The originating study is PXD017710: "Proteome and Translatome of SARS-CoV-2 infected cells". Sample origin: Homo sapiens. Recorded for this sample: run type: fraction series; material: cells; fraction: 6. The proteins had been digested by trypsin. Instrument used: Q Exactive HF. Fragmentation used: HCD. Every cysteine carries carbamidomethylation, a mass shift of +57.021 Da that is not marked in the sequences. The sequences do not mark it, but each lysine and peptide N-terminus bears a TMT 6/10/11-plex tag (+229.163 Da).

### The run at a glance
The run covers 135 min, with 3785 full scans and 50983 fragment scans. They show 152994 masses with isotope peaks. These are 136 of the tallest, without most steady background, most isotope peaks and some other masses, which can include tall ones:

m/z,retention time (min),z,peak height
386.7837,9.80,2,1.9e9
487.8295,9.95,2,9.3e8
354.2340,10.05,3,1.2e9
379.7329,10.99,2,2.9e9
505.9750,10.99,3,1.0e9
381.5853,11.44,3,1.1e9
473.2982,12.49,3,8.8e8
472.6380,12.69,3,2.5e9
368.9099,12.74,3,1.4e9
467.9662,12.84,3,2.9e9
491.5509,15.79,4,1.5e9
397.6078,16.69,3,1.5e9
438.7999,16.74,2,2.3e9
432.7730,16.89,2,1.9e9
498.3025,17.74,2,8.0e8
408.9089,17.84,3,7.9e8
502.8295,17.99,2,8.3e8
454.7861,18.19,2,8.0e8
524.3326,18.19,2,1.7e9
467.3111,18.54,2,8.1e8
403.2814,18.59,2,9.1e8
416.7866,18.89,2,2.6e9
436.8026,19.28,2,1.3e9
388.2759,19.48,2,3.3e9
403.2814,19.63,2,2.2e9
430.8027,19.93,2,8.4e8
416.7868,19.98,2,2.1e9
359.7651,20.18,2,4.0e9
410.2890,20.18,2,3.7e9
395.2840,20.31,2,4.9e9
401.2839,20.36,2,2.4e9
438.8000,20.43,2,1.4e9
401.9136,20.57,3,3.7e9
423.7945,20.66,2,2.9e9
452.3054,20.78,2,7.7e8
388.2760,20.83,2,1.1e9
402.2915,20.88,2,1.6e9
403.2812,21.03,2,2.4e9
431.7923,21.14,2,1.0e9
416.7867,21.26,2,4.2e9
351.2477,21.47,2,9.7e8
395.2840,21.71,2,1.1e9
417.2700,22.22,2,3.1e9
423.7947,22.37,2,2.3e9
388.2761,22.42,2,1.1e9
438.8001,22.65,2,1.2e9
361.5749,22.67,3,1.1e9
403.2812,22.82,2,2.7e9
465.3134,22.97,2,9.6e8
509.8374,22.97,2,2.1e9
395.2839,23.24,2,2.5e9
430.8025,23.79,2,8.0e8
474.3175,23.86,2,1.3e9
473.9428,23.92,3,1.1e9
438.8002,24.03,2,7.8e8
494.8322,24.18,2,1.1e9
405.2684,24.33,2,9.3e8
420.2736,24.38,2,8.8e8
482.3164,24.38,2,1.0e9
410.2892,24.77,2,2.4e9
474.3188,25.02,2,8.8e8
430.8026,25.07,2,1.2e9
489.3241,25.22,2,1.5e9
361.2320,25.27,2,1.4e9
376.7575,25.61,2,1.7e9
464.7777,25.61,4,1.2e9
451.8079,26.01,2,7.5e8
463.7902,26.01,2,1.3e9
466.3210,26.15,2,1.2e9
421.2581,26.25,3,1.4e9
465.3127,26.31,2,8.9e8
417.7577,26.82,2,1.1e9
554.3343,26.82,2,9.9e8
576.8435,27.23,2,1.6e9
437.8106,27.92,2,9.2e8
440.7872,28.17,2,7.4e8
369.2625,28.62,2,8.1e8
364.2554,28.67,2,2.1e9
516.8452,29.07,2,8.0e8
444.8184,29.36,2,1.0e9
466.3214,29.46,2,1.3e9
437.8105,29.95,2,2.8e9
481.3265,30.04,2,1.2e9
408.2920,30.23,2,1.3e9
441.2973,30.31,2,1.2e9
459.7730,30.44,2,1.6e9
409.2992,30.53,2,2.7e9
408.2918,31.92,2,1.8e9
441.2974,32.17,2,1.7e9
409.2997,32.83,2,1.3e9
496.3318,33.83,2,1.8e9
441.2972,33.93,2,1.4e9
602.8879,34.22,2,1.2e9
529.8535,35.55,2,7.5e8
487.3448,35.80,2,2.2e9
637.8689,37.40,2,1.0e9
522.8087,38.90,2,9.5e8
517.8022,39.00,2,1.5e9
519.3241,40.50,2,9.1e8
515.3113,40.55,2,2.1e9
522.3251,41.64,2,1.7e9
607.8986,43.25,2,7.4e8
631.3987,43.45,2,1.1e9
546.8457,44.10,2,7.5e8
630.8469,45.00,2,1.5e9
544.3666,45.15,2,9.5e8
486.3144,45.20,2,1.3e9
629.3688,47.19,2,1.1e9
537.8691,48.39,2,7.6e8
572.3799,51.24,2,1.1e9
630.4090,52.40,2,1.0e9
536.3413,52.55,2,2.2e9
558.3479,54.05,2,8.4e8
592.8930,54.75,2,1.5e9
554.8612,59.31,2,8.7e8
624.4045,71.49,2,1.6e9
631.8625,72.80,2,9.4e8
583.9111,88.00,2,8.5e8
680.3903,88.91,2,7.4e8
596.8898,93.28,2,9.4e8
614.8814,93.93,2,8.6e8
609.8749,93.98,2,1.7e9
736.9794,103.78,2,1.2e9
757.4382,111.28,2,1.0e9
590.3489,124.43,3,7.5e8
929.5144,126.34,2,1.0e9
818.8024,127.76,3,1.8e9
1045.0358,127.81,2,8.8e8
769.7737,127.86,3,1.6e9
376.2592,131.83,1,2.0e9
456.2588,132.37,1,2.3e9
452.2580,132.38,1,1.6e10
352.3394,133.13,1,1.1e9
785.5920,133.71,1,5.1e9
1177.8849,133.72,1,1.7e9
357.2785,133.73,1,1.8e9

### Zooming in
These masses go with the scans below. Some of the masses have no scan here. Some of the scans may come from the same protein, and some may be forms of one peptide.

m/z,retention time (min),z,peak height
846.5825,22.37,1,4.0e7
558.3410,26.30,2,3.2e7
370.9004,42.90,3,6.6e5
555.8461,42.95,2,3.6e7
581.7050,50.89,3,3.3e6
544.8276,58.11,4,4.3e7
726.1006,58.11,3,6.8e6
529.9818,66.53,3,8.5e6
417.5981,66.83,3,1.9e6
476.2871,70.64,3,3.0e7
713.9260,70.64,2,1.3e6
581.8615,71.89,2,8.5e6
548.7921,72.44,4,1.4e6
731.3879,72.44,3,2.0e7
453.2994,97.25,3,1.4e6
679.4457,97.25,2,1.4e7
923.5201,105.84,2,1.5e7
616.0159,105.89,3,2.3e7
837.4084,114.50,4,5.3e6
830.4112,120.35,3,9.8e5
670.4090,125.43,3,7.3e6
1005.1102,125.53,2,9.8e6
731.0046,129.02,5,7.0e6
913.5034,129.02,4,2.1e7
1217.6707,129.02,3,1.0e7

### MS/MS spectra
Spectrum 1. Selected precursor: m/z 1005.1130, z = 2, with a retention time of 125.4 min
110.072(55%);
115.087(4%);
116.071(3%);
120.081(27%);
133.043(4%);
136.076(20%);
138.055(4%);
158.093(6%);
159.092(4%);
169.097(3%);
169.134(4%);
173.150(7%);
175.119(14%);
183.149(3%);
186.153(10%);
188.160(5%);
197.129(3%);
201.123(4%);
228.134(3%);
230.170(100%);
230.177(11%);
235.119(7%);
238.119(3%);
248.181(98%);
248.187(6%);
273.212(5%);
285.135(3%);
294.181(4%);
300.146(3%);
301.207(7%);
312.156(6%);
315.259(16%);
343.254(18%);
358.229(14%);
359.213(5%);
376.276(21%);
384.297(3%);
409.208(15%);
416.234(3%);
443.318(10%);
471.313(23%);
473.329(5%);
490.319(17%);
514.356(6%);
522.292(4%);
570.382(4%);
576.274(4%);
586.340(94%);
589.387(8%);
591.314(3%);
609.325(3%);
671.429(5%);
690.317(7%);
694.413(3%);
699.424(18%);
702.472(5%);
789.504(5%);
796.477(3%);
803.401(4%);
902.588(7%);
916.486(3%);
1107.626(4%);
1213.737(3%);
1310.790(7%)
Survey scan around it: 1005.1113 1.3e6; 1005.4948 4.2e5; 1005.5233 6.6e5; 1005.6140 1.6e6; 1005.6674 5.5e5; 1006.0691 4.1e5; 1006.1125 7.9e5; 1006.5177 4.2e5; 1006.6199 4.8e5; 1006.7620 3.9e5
Explained peaks:
230.170 → cleaved tag
294.181 → internal PPV
312.156 → internal PVD
315.259 → a1
343.254 → b1
376.276 → y1
409.208 → internal PPVD
443.318 → a2
471.313 → b2
490.319 → y2
522.292 → internal PPVDL
586.340 → b3
589.387 → y3
609.325 → internal PPVDLS
671.429 → a4
699.424 → b4
702.472 → y4
789.504 → y5
796.477 → b5
902.588 → y6
1107.626 → b8
1213.737 → y9
1310.790 → y10
What it could be:
* IQDLPPVDLSLVNK	90%
Protein: Kynureninase (KYNU, Q16719)

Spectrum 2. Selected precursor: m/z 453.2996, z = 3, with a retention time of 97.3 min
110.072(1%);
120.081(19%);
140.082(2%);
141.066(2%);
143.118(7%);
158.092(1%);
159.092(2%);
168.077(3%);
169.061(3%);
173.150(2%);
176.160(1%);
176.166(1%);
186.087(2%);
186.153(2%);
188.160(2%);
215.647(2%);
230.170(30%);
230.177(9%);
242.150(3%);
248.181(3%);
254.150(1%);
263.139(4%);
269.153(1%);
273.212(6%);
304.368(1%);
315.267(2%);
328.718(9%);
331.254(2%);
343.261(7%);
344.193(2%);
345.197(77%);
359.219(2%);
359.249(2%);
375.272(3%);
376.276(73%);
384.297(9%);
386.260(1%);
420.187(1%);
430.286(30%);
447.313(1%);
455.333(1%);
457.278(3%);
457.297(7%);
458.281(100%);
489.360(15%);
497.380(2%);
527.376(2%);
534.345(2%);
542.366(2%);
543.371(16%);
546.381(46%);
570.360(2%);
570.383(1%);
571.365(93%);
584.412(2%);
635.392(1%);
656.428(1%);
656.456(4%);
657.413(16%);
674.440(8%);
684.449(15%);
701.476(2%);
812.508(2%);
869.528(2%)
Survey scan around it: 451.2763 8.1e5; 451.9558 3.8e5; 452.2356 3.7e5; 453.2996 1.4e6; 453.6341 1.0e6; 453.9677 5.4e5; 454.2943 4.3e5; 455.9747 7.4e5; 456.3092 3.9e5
Explained peaks:
158.092 → internal QG-CO
186.087 → internal QG
230.170 → cleaved tag
242.150 → internal LQ
345.197 → b1
359.249 → y1-NH3
376.276 → y1
430.286 → a2
458.281 → b2
489.360 → y2
543.371 → a3
546.381 → y3
571.365 → b3
656.428 → y4-H2O
656.456 → a4
657.413 → y4-NH3
674.440 → y4
684.449 → b4
812.508 → b5
869.528 → b6
What it could be:
* DILLQGLK	99%
Protein: Serine/threonine-protein kinase VRK1 (VRK1, Q99986)

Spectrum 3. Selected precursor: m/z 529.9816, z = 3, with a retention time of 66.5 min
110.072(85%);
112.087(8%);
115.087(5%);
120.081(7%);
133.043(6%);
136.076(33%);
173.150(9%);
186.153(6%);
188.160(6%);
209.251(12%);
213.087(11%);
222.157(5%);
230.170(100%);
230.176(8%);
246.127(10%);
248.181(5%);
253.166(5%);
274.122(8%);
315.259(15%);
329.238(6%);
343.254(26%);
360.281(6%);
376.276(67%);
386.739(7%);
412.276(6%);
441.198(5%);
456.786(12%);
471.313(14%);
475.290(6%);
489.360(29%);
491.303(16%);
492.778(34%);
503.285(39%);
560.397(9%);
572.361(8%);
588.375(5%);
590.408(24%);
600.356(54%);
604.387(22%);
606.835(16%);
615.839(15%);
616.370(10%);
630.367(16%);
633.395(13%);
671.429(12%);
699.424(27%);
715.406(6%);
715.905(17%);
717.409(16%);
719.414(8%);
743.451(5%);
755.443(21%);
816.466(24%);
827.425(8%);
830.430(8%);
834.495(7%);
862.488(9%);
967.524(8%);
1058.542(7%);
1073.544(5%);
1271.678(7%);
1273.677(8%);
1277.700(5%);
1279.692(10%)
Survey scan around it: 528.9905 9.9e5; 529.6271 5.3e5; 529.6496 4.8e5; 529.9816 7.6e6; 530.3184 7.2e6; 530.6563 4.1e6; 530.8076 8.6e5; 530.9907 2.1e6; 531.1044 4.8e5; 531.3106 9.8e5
Explained peaks:
112.087 → Imm-R-NH3
133.043 → Imm-C(cam)
230.170 → cleaved tag
315.259 → a1
343.254 → b1
376.276 → y1
386.739 → b4²⁺
441.198 → internal PDID
475.290 → a2
491.303 → y2
492.778 → b6²⁺
503.285 → b2
588.375 → a3
604.387 → y3
606.835 → b8²⁺
616.370 → b3
719.414 → y4
755.443 → b4-NH3
816.466 → y5
967.524 → b6-NH3
What it could be:
* LCLRPDIDK	99%
Protein: 1-phosphatidylinositol 4,5-bisphosphate phosphodiesterase beta-3 (PLCB3, Q01970)
Looks chimeric with: LGAEVYHTLK, charge 3, m/z 530.32; its peaks: b3 471.313, y2 489.360, y3 590.408, b4 600.356, b5 699.424, b6 862.488

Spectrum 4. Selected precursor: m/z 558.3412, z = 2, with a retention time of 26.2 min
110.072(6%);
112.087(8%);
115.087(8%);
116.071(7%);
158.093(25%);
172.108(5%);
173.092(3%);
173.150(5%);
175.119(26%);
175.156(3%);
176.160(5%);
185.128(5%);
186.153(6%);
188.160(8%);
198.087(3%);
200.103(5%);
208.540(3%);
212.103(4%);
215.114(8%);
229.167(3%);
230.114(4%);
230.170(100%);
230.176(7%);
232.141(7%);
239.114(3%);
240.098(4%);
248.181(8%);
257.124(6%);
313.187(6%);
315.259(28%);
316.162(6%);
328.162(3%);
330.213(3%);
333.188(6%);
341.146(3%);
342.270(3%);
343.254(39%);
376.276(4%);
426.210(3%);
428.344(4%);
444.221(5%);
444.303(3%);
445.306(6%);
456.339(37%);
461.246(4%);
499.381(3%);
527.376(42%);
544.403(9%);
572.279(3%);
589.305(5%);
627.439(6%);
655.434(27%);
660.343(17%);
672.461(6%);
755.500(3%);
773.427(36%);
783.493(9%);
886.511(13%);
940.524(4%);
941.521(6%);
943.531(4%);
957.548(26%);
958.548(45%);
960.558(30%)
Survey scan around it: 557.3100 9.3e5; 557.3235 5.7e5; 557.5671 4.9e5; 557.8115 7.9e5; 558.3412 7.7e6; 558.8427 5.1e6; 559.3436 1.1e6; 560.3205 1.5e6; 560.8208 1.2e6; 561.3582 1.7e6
Explained peaks:
112.087 → Imm-R-NH3
158.093 → y1-NH3
172.108 → internal AQ-CO
175.119 → y1
185.128 → internal LA
200.103 → internal AQ
212.103 → internal QT-H2O
215.114 → y2-NH3
230.114 → internal QT
230.170 → cleaved tag
232.141 → y2
257.124 → internal QQ
313.187 → internal LAQ
315.259 → a1
316.162 → y3-NH3
328.162 → internal AQQ
333.188 → y3
343.254 → b1
428.344 → a2
444.221 → y4-NH3
456.339 → b2
461.246 → y4
499.381 → a3
527.376 → b3
572.279 → y5-NH3
589.305 → y5
627.439 → a4
655.434 → b4
660.343 → y6
755.500 → a5
773.427 → y7
783.493 → b5
What it could be:
* ILAQQTGR	99%
Protein: sn-1-specific diacylglycerol lipase ABHD11 (ABHD11, Q8NFV4)

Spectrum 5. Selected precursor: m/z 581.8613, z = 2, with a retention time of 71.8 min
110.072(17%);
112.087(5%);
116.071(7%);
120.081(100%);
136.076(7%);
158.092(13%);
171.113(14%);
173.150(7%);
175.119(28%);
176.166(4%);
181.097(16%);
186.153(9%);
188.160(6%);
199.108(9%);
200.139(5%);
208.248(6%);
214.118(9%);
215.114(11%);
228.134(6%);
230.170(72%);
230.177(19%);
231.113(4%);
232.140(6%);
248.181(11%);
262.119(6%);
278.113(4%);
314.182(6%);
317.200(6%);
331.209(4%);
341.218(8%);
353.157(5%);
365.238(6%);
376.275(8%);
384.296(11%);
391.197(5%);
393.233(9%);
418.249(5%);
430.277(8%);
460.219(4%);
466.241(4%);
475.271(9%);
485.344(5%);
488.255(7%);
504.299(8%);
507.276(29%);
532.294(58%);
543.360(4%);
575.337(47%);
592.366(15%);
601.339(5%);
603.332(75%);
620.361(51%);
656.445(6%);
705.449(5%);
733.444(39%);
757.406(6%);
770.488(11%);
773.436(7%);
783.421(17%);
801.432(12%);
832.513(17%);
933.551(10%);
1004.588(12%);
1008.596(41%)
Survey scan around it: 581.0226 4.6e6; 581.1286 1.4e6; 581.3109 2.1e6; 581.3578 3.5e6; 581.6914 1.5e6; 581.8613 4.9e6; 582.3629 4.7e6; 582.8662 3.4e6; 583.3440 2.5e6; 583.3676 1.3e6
Explained peaks:
112.087 → Imm-R-NH3
136.076 → Imm-Y
158.092 → y1-NH3
175.119 → y1
215.114 → y2-NH3
230.170 → cleaved tag
232.140 → y2
314.182 → y3-NH3
331.209 → y3
341.218 → internal NLI
365.238 → a1
393.233 → b1
430.277 → y4
507.276 → b2
543.360 → y5
592.366 → a3
603.332 → b3-NH3
620.361 → b3
656.445 → y6
705.449 → a4
733.444 → b4
770.488 → y7
832.513 → b5
What it could be:
* YNLIVVGR	99%
Protein: DNA damage-binding protein 2 (DDB2, Q92466)

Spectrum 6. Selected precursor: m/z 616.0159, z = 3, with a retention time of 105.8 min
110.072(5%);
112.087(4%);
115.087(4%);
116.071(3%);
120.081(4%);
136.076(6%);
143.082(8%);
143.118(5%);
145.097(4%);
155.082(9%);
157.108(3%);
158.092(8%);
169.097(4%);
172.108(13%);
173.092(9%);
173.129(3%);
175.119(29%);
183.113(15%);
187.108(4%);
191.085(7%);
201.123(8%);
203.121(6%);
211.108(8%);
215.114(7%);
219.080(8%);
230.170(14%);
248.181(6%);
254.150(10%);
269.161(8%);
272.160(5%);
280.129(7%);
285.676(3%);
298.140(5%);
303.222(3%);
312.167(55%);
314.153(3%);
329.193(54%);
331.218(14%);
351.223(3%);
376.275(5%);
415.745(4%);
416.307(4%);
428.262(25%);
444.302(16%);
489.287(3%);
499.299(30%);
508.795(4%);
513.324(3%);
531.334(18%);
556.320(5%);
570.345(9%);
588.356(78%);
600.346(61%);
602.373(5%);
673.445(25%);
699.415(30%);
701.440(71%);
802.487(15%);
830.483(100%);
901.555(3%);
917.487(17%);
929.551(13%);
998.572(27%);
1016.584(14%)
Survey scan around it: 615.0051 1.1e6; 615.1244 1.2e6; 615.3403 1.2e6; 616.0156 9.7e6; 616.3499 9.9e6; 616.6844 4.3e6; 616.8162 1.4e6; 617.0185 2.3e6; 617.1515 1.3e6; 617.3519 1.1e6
Explained peaks:
112.087 → Imm-R-NH3
145.097 → internal TA-CO
155.082 → internal PG
157.108 → y1-H2O
158.092 → y1-NH3
169.097 → internal VS-H2O
173.092 → internal TA
173.129 → internal LS-CO
175.119 → y1
183.113 → internal LS-H2O
187.108 → internal VS
191.085 → internal SM-CO
201.123 → internal LS
215.114 → y2-NH3
219.080 → internal SM
230.170 → cleaved tag
254.150 → internal VPG
272.160 → internal VTA
303.222 → a1
312.167 → y3-NH3
329.193 → y3
331.218 → b1
416.307 → a2
428.262 → y4
444.302 → b2
499.299 → y5
513.324 → b3-H2O
531.334 → b3
570.345 → b4-H2O
588.356 → b4
600.346 → y6
673.445 → a5
699.415 → y7
701.440 → b5
802.487 → a6
830.483 → b6
901.555 → a7
917.487 → y9
929.551 → b7
998.572 → b8-H2O
1016.584 → b8
What it could be:
* TLSGLEVSMVTAVPGR	99%
Protein: Glutathione reductase, mitochondrial (GSR, P00390)

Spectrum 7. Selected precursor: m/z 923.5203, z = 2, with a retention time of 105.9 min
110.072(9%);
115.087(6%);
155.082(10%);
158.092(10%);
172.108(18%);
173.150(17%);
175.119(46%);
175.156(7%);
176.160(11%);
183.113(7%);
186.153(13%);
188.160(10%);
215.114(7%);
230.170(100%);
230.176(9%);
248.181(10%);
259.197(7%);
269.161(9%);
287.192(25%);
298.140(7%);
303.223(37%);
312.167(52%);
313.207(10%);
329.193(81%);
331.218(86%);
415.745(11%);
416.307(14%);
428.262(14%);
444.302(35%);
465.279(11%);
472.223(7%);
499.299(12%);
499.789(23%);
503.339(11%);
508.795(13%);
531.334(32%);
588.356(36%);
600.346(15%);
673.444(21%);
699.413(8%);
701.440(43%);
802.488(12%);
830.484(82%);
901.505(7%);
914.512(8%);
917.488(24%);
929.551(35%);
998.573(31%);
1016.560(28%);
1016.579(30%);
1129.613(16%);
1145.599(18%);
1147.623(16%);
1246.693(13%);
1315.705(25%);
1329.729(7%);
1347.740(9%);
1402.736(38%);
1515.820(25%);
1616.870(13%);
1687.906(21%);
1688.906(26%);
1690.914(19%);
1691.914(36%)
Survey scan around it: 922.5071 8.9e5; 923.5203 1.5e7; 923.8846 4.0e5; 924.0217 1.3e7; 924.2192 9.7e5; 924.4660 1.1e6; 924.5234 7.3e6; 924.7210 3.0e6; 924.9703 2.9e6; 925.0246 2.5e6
Same neutral mass as scan 6, at another charge and at about the same time. Recurring here: scan 6's b8, y1, y3, y4, y5, y6, y7 and y9.
Explained peaks:
155.082 → internal PG
158.092 → y1-NH3
175.119 → y1
215.114 → y2-NH3
230.170 → cleaved tag
303.223 → a1
312.167 → y3-NH3
329.193 → y3
331.218 → b1
416.307 → a2
428.262 → y4
444.302 → b2
499.299 → y5
503.339 → a3
531.334 → b3
588.356 → b4
600.346 → y6
673.444 → a5
699.413 → y7
701.440 → b5
802.488 → a6
830.484 → b6
914.512 → p-H2O²⁺
917.488 → y9
929.551 → b7
998.573 → b8-H2O
1016.560 → y10
1016.579 → b8
1129.613 → b9-H2O
1145.599 → y11
1147.623 → b9
1246.693 → b10
1315.705 → y13
1329.729 → b11-H2O
1347.740 → b11
1402.736 → y14
1515.820 → y15
What it could be:
* TLSGLEVSMVTAVPGR	99%
Protein: Glutathione reductase, mitochondrial (GSR, P00390)

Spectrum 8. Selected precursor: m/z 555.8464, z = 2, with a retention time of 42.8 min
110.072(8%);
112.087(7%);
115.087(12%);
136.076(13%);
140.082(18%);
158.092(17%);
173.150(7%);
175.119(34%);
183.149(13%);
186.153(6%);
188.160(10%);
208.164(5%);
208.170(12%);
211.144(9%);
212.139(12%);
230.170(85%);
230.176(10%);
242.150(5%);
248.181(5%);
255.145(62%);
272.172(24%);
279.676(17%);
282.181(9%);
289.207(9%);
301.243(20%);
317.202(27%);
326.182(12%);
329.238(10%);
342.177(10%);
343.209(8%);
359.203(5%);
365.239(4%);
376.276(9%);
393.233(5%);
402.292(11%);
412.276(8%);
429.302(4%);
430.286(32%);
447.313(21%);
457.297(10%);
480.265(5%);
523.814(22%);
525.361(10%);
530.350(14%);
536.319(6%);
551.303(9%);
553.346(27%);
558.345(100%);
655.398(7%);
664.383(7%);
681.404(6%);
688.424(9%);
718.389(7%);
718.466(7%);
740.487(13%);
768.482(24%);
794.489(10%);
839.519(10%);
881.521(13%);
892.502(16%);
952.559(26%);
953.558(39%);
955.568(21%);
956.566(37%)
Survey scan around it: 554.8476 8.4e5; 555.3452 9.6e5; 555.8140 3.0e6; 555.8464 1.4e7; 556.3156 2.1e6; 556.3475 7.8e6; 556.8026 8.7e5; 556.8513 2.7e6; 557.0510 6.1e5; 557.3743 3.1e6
Explained peaks:
112.087 → Imm-R-NH3
158.092 → y1-NH3
175.119 → y1
183.149 → internal PL-CO
211.144 → internal PL
230.170 → cleaved tag
242.150 → internal LQ
255.145 → y2-NH3
272.172 → y2
282.181 → internal PLA
289.207 → a1
317.202 → b1
326.182 → y3-NH3
343.209 → y3
402.292 → a2
412.276 → b2-H2O
430.286 → b2
530.350 → a3
536.319 → y5-NH3
553.346 → y5
558.345 → b3
655.398 → b4
664.383 → y6-NH3
681.404 → y6
740.487 → a5
768.482 → b5
794.489 → y7
839.519 → b6
What it could be:
* SLQPLAPR	99%
Protein: Major vault protein (MVP, Q14764)

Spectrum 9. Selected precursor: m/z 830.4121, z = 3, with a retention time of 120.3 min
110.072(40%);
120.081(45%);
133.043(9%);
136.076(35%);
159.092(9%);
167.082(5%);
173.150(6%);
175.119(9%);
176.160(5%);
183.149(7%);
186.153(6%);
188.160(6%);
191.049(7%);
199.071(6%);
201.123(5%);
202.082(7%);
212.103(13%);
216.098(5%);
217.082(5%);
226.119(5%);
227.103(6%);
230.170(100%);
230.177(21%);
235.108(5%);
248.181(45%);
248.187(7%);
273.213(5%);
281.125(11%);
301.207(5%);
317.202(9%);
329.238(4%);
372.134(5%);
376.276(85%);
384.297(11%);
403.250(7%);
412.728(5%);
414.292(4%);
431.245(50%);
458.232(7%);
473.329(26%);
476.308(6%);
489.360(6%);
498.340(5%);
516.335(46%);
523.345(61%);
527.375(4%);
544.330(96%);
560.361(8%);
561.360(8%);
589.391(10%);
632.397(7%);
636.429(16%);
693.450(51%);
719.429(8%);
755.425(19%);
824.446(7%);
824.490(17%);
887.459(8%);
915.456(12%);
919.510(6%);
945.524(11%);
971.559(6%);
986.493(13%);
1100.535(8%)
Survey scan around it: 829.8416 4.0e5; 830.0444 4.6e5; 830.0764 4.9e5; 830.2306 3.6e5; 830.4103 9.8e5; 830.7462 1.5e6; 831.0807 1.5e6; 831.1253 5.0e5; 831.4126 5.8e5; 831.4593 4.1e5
Explained peaks:
120.081 → Imm-F
133.043 → Imm-C(cam)
199.071 → internal DT-H2O
202.082 → internal NS
212.103 → internal PN
217.082 → internal DT
230.170 → cleaved tag
317.202 → b1
372.134 → internal PNC
376.276 → y1
403.250 → a2
431.245 → b2
516.335 → a3
523.345 → y2
544.330 → b3
636.429 → y3
693.450 → y4
755.425 → b5
824.490 → y5
887.459 → a6
915.456 → b6
971.559 → y6
986.493 → b7
1100.535 → b8
What it could be:
* SNLPNCANSDTDFMGLFK	99%
Protein: Beta/gamma crystallin domain-containing protein 1 (CRYBG1, Q9Y4K1)

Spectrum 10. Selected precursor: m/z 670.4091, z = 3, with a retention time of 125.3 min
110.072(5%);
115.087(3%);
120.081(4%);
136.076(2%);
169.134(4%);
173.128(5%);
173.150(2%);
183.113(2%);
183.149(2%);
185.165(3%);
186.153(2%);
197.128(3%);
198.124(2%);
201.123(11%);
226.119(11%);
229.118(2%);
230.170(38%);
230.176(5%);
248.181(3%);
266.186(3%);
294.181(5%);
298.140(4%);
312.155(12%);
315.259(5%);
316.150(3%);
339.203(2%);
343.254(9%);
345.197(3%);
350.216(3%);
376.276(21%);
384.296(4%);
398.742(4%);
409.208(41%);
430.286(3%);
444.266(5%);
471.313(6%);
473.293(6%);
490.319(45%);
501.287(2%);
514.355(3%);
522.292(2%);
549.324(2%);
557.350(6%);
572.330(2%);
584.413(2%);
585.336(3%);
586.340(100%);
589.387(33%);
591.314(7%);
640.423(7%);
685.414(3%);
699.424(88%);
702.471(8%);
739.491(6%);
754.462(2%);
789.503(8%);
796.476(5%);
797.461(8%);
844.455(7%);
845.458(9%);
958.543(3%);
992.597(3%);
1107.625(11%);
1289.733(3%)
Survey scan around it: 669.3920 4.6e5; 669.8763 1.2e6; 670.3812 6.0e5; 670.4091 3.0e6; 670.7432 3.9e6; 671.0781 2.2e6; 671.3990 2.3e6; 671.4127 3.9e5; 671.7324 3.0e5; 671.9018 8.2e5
The same neutral mass as scan 1, in a different charge state and at about the same time. Shared peaks include scan 1's b4, b5, b8, y1, y2, y3, y4 and y5.
Explained peaks:
169.134 → internal PV-CO
173.128 → internal LS-CO
183.113 → internal LS-H2O
197.128 → internal PV
201.123 → internal LS
229.118 → internal DL
230.170 → cleaved tag
294.181 → internal PPV
298.140 → internal DLS-H2O
312.155 → internal PVD
315.259 → a1
316.150 → internal DLS
343.254 → b1
376.276 → y1
409.208 → internal PPVD
471.313 → b2
473.293 → y2-NH3
490.319 → y2
522.292 → internal PPVDL
586.340 → b3
589.387 → y3
699.424 → b4
702.471 → y4
789.503 → y5
796.476 → b5
992.597 → b7
1107.625 → b8
1289.733 → b10-H2O
What it could be:
* IQDLPPVDLSLVNK	99%
Protein: Kynureninase (KYNU, Q16719)

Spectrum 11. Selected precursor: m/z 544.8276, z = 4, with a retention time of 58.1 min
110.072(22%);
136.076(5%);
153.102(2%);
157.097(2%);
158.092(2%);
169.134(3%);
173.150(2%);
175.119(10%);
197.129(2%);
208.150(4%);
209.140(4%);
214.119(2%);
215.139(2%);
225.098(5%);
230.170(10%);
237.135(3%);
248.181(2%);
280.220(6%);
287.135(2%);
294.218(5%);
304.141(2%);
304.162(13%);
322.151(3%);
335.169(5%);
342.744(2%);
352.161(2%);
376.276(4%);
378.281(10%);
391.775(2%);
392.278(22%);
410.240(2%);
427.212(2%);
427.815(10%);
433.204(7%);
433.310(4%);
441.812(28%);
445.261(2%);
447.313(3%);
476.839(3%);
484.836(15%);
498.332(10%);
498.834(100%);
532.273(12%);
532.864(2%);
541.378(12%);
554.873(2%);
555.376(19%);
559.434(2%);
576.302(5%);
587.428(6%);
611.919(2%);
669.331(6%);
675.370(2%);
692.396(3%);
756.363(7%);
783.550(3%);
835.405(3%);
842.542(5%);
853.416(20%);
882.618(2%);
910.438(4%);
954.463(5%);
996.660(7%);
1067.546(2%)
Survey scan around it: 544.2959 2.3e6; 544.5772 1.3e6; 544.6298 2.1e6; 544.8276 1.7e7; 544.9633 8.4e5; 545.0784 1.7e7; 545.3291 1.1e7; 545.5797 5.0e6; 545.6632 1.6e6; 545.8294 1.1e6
Explained peaks:
110.072 → Imm-H
158.092 → y1-NH3
169.134 → internal PV-CO
175.119 → y1
197.129 → internal PV
209.140 → internal HV-CO
214.119 → internal VN
215.139 → internal IT
225.098 → internal SH
230.170 → cleaved tag
237.135 → internal HV
287.135 → y2-NH3
294.218 → b1²⁺
304.141 → internal PSH-H2O
304.162 → y2
322.151 → internal PSH
335.169 → y5²⁺
342.744 → b2²⁺
392.278 → b3²⁺
410.240 → internal PVVN
427.212 → y7²⁺
433.204 → y3
441.812 → b4²⁺
498.834 → b5²⁺
532.273 → y4
555.376 → b6²⁺
559.434 → a1
587.428 → b1
611.919 → b7²⁺
669.331 → y5
756.363 → y6
783.550 → b3
835.405 → y7-H2O
853.416 → y7
882.618 → b4
954.463 → y8
996.660 → b5
1067.546 → y9
What it could be:
* KPVVNIITPSHVEER	99%
Protein: Kynureninase (KYNU, Q16719)

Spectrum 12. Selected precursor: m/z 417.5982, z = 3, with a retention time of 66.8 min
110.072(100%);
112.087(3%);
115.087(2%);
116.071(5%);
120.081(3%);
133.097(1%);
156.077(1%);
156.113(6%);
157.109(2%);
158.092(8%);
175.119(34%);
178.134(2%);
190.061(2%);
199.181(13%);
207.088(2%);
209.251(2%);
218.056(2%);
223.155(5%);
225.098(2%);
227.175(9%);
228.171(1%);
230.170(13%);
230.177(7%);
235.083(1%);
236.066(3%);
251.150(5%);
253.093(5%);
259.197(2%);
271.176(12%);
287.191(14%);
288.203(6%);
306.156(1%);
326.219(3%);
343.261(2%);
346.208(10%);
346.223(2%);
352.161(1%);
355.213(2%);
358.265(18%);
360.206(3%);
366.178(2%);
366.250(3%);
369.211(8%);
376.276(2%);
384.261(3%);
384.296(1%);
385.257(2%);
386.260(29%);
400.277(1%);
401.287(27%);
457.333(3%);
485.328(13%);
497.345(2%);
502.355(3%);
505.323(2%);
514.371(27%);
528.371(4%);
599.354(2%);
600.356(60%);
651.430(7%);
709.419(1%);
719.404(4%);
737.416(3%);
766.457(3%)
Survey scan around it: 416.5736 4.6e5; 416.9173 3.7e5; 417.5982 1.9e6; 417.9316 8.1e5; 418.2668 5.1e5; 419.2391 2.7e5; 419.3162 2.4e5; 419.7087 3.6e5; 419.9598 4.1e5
Explained peaks:
110.072 → Imm-H
112.087 → Imm-R-NH3
157.109 → y1-H2O
158.092 → y1-NH3
175.119 → y1
199.181 → internal LL-CO
223.155 → internal HL-CO
225.098 → internal DH-CO
227.175 → internal LL
230.170 → cleaved tag
251.150 → internal HL
253.093 → internal DH
259.197 → a1
271.176 → y2-NH3
287.191 → b1
288.203 → y2
326.219 → y5²⁺
352.161 → internal VDH
358.265 → a2
360.206 → b5-H2O²⁺
366.178 → internal DHL
369.211 → b5²⁺
384.261 → y3-NH3
386.260 → b2
401.287 → y3
457.333 → a3
485.328 → b3
497.345 → y4-NH3
514.371 → y4
600.356 → b4
651.430 → y5
709.419 → a5
719.404 → b5-H2O
737.416 → b5
766.457 → y6
What it could be:
* GVVDHLLLR	99%
Protein: Cyclic GMP-AMP synthase (CGAS, Q8N884)

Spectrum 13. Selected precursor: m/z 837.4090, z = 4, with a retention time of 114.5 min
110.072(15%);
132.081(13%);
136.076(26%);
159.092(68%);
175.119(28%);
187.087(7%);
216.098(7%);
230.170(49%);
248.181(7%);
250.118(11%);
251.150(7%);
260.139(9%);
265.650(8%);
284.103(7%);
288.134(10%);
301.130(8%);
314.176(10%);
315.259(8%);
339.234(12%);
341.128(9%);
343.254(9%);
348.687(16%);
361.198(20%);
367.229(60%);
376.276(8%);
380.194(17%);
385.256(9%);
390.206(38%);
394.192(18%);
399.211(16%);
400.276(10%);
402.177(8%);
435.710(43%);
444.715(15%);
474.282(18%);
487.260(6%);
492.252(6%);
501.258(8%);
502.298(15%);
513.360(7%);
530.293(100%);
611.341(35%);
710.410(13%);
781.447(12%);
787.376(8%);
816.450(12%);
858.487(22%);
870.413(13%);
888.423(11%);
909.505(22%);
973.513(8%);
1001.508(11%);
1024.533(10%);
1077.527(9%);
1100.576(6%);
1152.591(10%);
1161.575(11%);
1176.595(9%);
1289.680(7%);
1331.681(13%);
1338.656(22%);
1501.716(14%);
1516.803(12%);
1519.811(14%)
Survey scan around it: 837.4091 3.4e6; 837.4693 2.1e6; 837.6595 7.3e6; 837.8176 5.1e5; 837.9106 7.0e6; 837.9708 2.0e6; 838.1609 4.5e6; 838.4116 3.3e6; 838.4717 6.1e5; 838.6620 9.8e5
Explained peaks:
110.072 → Imm-H
136.076 → Imm-Y
159.092 → Imm-W
175.119 → y1
216.098 → internal NT
230.170 → cleaved tag
251.150 → internal HL
260.139 → internal TW-CO
265.650 → b2²⁺
288.134 → internal TW
301.130 → internal WN
314.176 → b3²⁺
339.234 → a1
361.198 → y2
367.229 → b1
394.192 → b4²⁺
402.177 → internal TWN
435.710 → b5-H2O²⁺
444.715 → b5²⁺
474.282 → y3
492.252 → b6-H2O²⁺
501.258 → b6²⁺
502.298 → a2
530.293 → b2
611.341 → y4
710.410 → y5
781.447 → y6
787.376 → b4
870.413 → b5-H2O
888.423 → b5
909.505 → y7
973.513 → a6
1001.508 → b6
1024.533 → y8
1100.576 → b7
1152.591 → y9
1338.656 → y11
1501.716 → y12
What it could be:
* HYPCTLVGTWNTWYGEQDQAVHLWR	99%
Protein: Protein NipSnap homolog 2 (NIPSNAP2, O75323)

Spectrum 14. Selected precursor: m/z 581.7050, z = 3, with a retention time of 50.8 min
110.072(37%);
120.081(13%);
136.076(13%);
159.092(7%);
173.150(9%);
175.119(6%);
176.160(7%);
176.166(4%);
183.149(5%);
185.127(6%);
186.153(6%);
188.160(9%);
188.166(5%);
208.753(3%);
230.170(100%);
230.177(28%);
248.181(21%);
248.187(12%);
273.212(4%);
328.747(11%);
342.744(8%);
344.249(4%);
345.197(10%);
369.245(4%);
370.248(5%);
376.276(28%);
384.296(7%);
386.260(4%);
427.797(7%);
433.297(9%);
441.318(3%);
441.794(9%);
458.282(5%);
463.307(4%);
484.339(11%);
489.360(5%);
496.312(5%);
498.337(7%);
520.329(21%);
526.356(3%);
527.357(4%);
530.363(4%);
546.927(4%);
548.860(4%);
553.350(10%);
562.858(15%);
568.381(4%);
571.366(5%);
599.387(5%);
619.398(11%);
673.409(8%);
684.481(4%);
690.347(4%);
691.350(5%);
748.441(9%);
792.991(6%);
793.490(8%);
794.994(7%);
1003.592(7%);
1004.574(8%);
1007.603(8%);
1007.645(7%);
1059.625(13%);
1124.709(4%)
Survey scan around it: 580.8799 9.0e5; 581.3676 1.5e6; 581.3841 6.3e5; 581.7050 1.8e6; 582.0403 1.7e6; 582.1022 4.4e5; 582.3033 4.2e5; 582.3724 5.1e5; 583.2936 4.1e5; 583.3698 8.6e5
Explained peaks:
230.170 → cleaved tag
342.744 → b2²⁺
376.276 → y1
433.297 → y2
441.794 → b4²⁺
498.337 → b5²⁺
520.329 → y3
562.858 → b6²⁺
619.398 → y4
684.481 → b2
748.441 → y5
1059.625 → y8
1124.709 → b6
What it could be:
* PKPTIEVSGK	99%
Protein: Glutathione reductase, mitochondrial (GSR, P00390)

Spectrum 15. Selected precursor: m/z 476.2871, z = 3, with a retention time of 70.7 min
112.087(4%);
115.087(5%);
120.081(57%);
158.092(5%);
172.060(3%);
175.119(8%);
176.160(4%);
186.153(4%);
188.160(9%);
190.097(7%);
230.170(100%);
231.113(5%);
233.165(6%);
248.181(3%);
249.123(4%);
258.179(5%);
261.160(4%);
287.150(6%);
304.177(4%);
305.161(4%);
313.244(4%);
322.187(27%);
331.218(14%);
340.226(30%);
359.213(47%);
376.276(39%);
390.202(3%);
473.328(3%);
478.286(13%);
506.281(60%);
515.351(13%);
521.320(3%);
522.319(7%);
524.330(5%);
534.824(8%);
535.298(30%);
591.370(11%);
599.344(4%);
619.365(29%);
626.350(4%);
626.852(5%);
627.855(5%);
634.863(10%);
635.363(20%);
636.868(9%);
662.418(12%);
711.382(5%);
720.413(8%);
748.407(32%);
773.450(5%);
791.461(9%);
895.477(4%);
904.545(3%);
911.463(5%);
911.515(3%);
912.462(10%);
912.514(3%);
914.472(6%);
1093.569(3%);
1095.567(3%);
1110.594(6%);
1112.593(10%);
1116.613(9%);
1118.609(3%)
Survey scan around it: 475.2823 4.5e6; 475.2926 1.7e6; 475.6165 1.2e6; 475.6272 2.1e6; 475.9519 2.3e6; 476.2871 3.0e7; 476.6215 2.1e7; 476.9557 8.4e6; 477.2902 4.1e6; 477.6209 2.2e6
Explained peaks:
112.087 → Imm-R-NH3
120.081 → Imm-F
230.170 → cleaved tag
233.165 → internal FL-CO
258.179 → y2-NH3²⁺
261.160 → internal FL
304.177 → internal FR
331.218 → a1
340.226 → y3²⁺
359.213 → b1
376.276 → y1
390.202 → internal FLE
478.286 → a2
506.281 → b2
515.351 → y2-NH3
534.824 → y6²⁺
591.370 → a3
619.365 → b3
662.418 → y3-NH3
720.413 → a4
748.407 → b4
791.461 → y4-NH3
895.477 → b5
904.545 → y5-NH3
What it could be:
* EFLEFRK	99%
Protein: Protein NipSnap homolog 2 (NIPSNAP2, O75323)

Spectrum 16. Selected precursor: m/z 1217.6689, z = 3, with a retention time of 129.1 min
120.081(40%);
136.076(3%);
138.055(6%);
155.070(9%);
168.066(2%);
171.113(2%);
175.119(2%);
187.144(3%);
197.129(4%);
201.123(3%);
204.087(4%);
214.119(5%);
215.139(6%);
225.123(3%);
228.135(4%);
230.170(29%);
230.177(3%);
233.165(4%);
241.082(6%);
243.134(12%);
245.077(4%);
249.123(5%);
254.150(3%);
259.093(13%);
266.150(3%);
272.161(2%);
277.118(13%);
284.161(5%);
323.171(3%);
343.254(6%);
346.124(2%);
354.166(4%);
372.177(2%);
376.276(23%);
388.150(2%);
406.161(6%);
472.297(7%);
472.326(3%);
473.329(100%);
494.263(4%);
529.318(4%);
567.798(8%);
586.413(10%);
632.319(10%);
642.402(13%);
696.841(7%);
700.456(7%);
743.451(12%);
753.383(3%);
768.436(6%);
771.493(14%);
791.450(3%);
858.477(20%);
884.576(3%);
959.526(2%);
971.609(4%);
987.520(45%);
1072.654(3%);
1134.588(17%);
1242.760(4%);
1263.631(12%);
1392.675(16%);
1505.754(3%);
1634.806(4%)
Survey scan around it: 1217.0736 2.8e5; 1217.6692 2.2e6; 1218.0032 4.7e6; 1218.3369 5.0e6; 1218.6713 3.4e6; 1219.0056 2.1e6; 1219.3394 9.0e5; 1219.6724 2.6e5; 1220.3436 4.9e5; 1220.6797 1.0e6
Explained peaks:
120.081 → Imm-F
171.113 → internal GL
187.144 → internal LT-CO
197.129 → internal LT-H2O
201.123 → internal LS
214.119 → internal NV
215.139 → internal LT
225.123 → internal EL-H2O
228.135 → internal IN
230.170 → cleaved tag
241.082 → internal EE-H2O
243.134 → internal EL
245.077 → internal DE
249.123 → internal EF-CO
254.150 → internal GLT-H2O
259.093 → internal EE
272.161 → internal GLT
277.118 → internal EF
343.254 → b1
346.124 → internal TDE
354.166 → internal EEL-H2O
372.177 → internal EEL
376.276 → y1
388.150 → internal EFE-H2O
406.161 → internal EFE
472.297 → b2
473.329 → y2
529.318 → b3
586.413 → y3
642.402 → b4
700.456 → y4
743.451 → b5
771.493 → y5
858.477 → b6
884.576 → y6
959.526 → a7
971.609 → y7
987.520 → b7
1072.654 → y8
1134.588 → b8
1242.760 → y10
1263.631 → b9
1392.675 → b10
1505.754 → b11
1634.806 → b12
What it could be:
* LEGLTDEFEELEFLSTINVGLTSIANLPK	99%
Protein: Acidic leucine-rich nuclear phosphoprotein 32 family member A (ANP32A, P39687)

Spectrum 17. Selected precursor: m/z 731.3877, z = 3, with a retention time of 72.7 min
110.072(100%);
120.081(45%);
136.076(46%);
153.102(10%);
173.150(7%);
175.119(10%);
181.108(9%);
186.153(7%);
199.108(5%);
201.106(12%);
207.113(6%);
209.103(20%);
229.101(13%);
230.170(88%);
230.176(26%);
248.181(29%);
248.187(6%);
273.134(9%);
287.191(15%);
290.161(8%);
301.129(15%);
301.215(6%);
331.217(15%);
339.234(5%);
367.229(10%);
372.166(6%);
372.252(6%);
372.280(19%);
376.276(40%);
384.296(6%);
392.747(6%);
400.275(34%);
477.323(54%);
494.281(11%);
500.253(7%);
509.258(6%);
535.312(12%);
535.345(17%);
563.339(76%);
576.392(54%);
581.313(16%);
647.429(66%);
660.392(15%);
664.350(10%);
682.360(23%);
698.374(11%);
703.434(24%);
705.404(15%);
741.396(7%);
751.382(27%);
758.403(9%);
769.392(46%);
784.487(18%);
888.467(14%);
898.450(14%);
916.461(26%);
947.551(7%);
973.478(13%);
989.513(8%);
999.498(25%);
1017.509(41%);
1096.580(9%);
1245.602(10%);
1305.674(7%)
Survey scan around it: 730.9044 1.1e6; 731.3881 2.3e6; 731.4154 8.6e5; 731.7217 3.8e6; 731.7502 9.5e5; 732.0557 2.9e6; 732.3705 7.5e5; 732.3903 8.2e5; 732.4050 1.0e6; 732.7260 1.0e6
Explained peaks:
110.072 → Imm-H
120.081 → Imm-F
136.076 → Imm-Y
181.108 → internal HA-CO
199.108 → internal TP
201.106 → internal PM-CO
209.103 → internal HA
229.101 → internal PM
230.170 → cleaved tag
273.134 → internal YH-CO
301.129 → internal YH
331.217 → b1
372.166 → internal YHA
376.276 → y1
392.747 → y5²⁺
477.323 → y2
494.281 → b2
576.392 → y3
581.313 → b3
647.429 → y4
664.350 → b4-H2O
682.360 → b4
741.396 → a5
751.382 → b5-H2O
769.392 → b5
784.487 → y5
888.467 → a6
898.450 → b6-H2O
916.461 → b6
947.551 → y6
989.513 → a7
999.498 → b7-H2O
1017.509 → b7
1096.580 → p²⁺
1245.602 → b9
What it could be:
* TYSTSFTPMYHAVTK	99%
Protein: Glutathione reductase, mitochondrial (GSR, P00390)

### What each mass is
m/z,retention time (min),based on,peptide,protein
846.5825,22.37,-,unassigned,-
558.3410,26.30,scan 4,ILAQQTGR,ABHD11
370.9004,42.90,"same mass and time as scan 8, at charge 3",SLQPLAPR,MVP
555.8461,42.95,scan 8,SLQPLAPR,MVP
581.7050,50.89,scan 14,PKPTIEVSGK,GSR
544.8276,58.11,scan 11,KPVVNIITPSHVEER,KYNU
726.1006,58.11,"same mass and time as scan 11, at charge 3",KPVVNIITPSHVEER,KYNU
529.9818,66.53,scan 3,LCLRPDIDK,PLCB3
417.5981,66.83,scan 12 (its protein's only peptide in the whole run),GVVDHLLLR,CGAS (rests on one peptide)
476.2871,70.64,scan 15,EFLEFRK,NIPSNAP2
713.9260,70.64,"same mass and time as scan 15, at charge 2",EFLEFRK,NIPSNAP2
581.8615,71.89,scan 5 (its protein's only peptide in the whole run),YNLIVVGR,DDB2 (rests on one peptide)
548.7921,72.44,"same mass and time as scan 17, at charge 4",TYSTSFTPMYHAVTK,GSR
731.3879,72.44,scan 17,TYSTSFTPMYHAVTK,GSR
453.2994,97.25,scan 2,DILLQGLK,VRK1
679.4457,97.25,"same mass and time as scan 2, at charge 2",DILLQGLK,VRK1
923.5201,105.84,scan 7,TLSGLEVSMVTAVPGR,GSR
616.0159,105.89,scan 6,TLSGLEVSMVTAVPGR,GSR
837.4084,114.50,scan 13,HYPCTLVGTWNTWYGEQDQAVHLWR,NIPSNAP2
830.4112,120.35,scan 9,SNLPNCANSDTDFMGLFK,CRYBG1
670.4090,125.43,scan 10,IQDLPPVDLSLVNK,KYNU
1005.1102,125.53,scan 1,IQDLPPVDLSLVNK,KYNU
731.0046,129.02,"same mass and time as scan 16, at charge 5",LEGLTDEFEELEFLSTINVGLTSIANLPK,ANP32A
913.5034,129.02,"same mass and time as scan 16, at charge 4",LEGLTDEFEELEFLSTINVGLTSIANLPK,ANP32A
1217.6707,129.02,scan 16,LEGLTDEFEELEFLSTINVGLTSIANLPK,ANP32A

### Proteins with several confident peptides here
- Scans 1, 10 and 11: 2 peptides of Kynureninase (KYNU, Q16719). These scans cover residues 51-64 and 385-399 of its 465 residues.
- Scans 6, 7, 14 and 17: 3 peptides of Glutathione reductase, mitochondrial (GSR, P00390). These scans cover residues 180-189, 301-316 and 442-456 of its 522 residues.
- Scans 13 and 15: 2 peptides of Protein NipSnap homolog 2 (NIPSNAP2, O75323). These scans cover residues 105-129 and 149-155 of its 286 residues.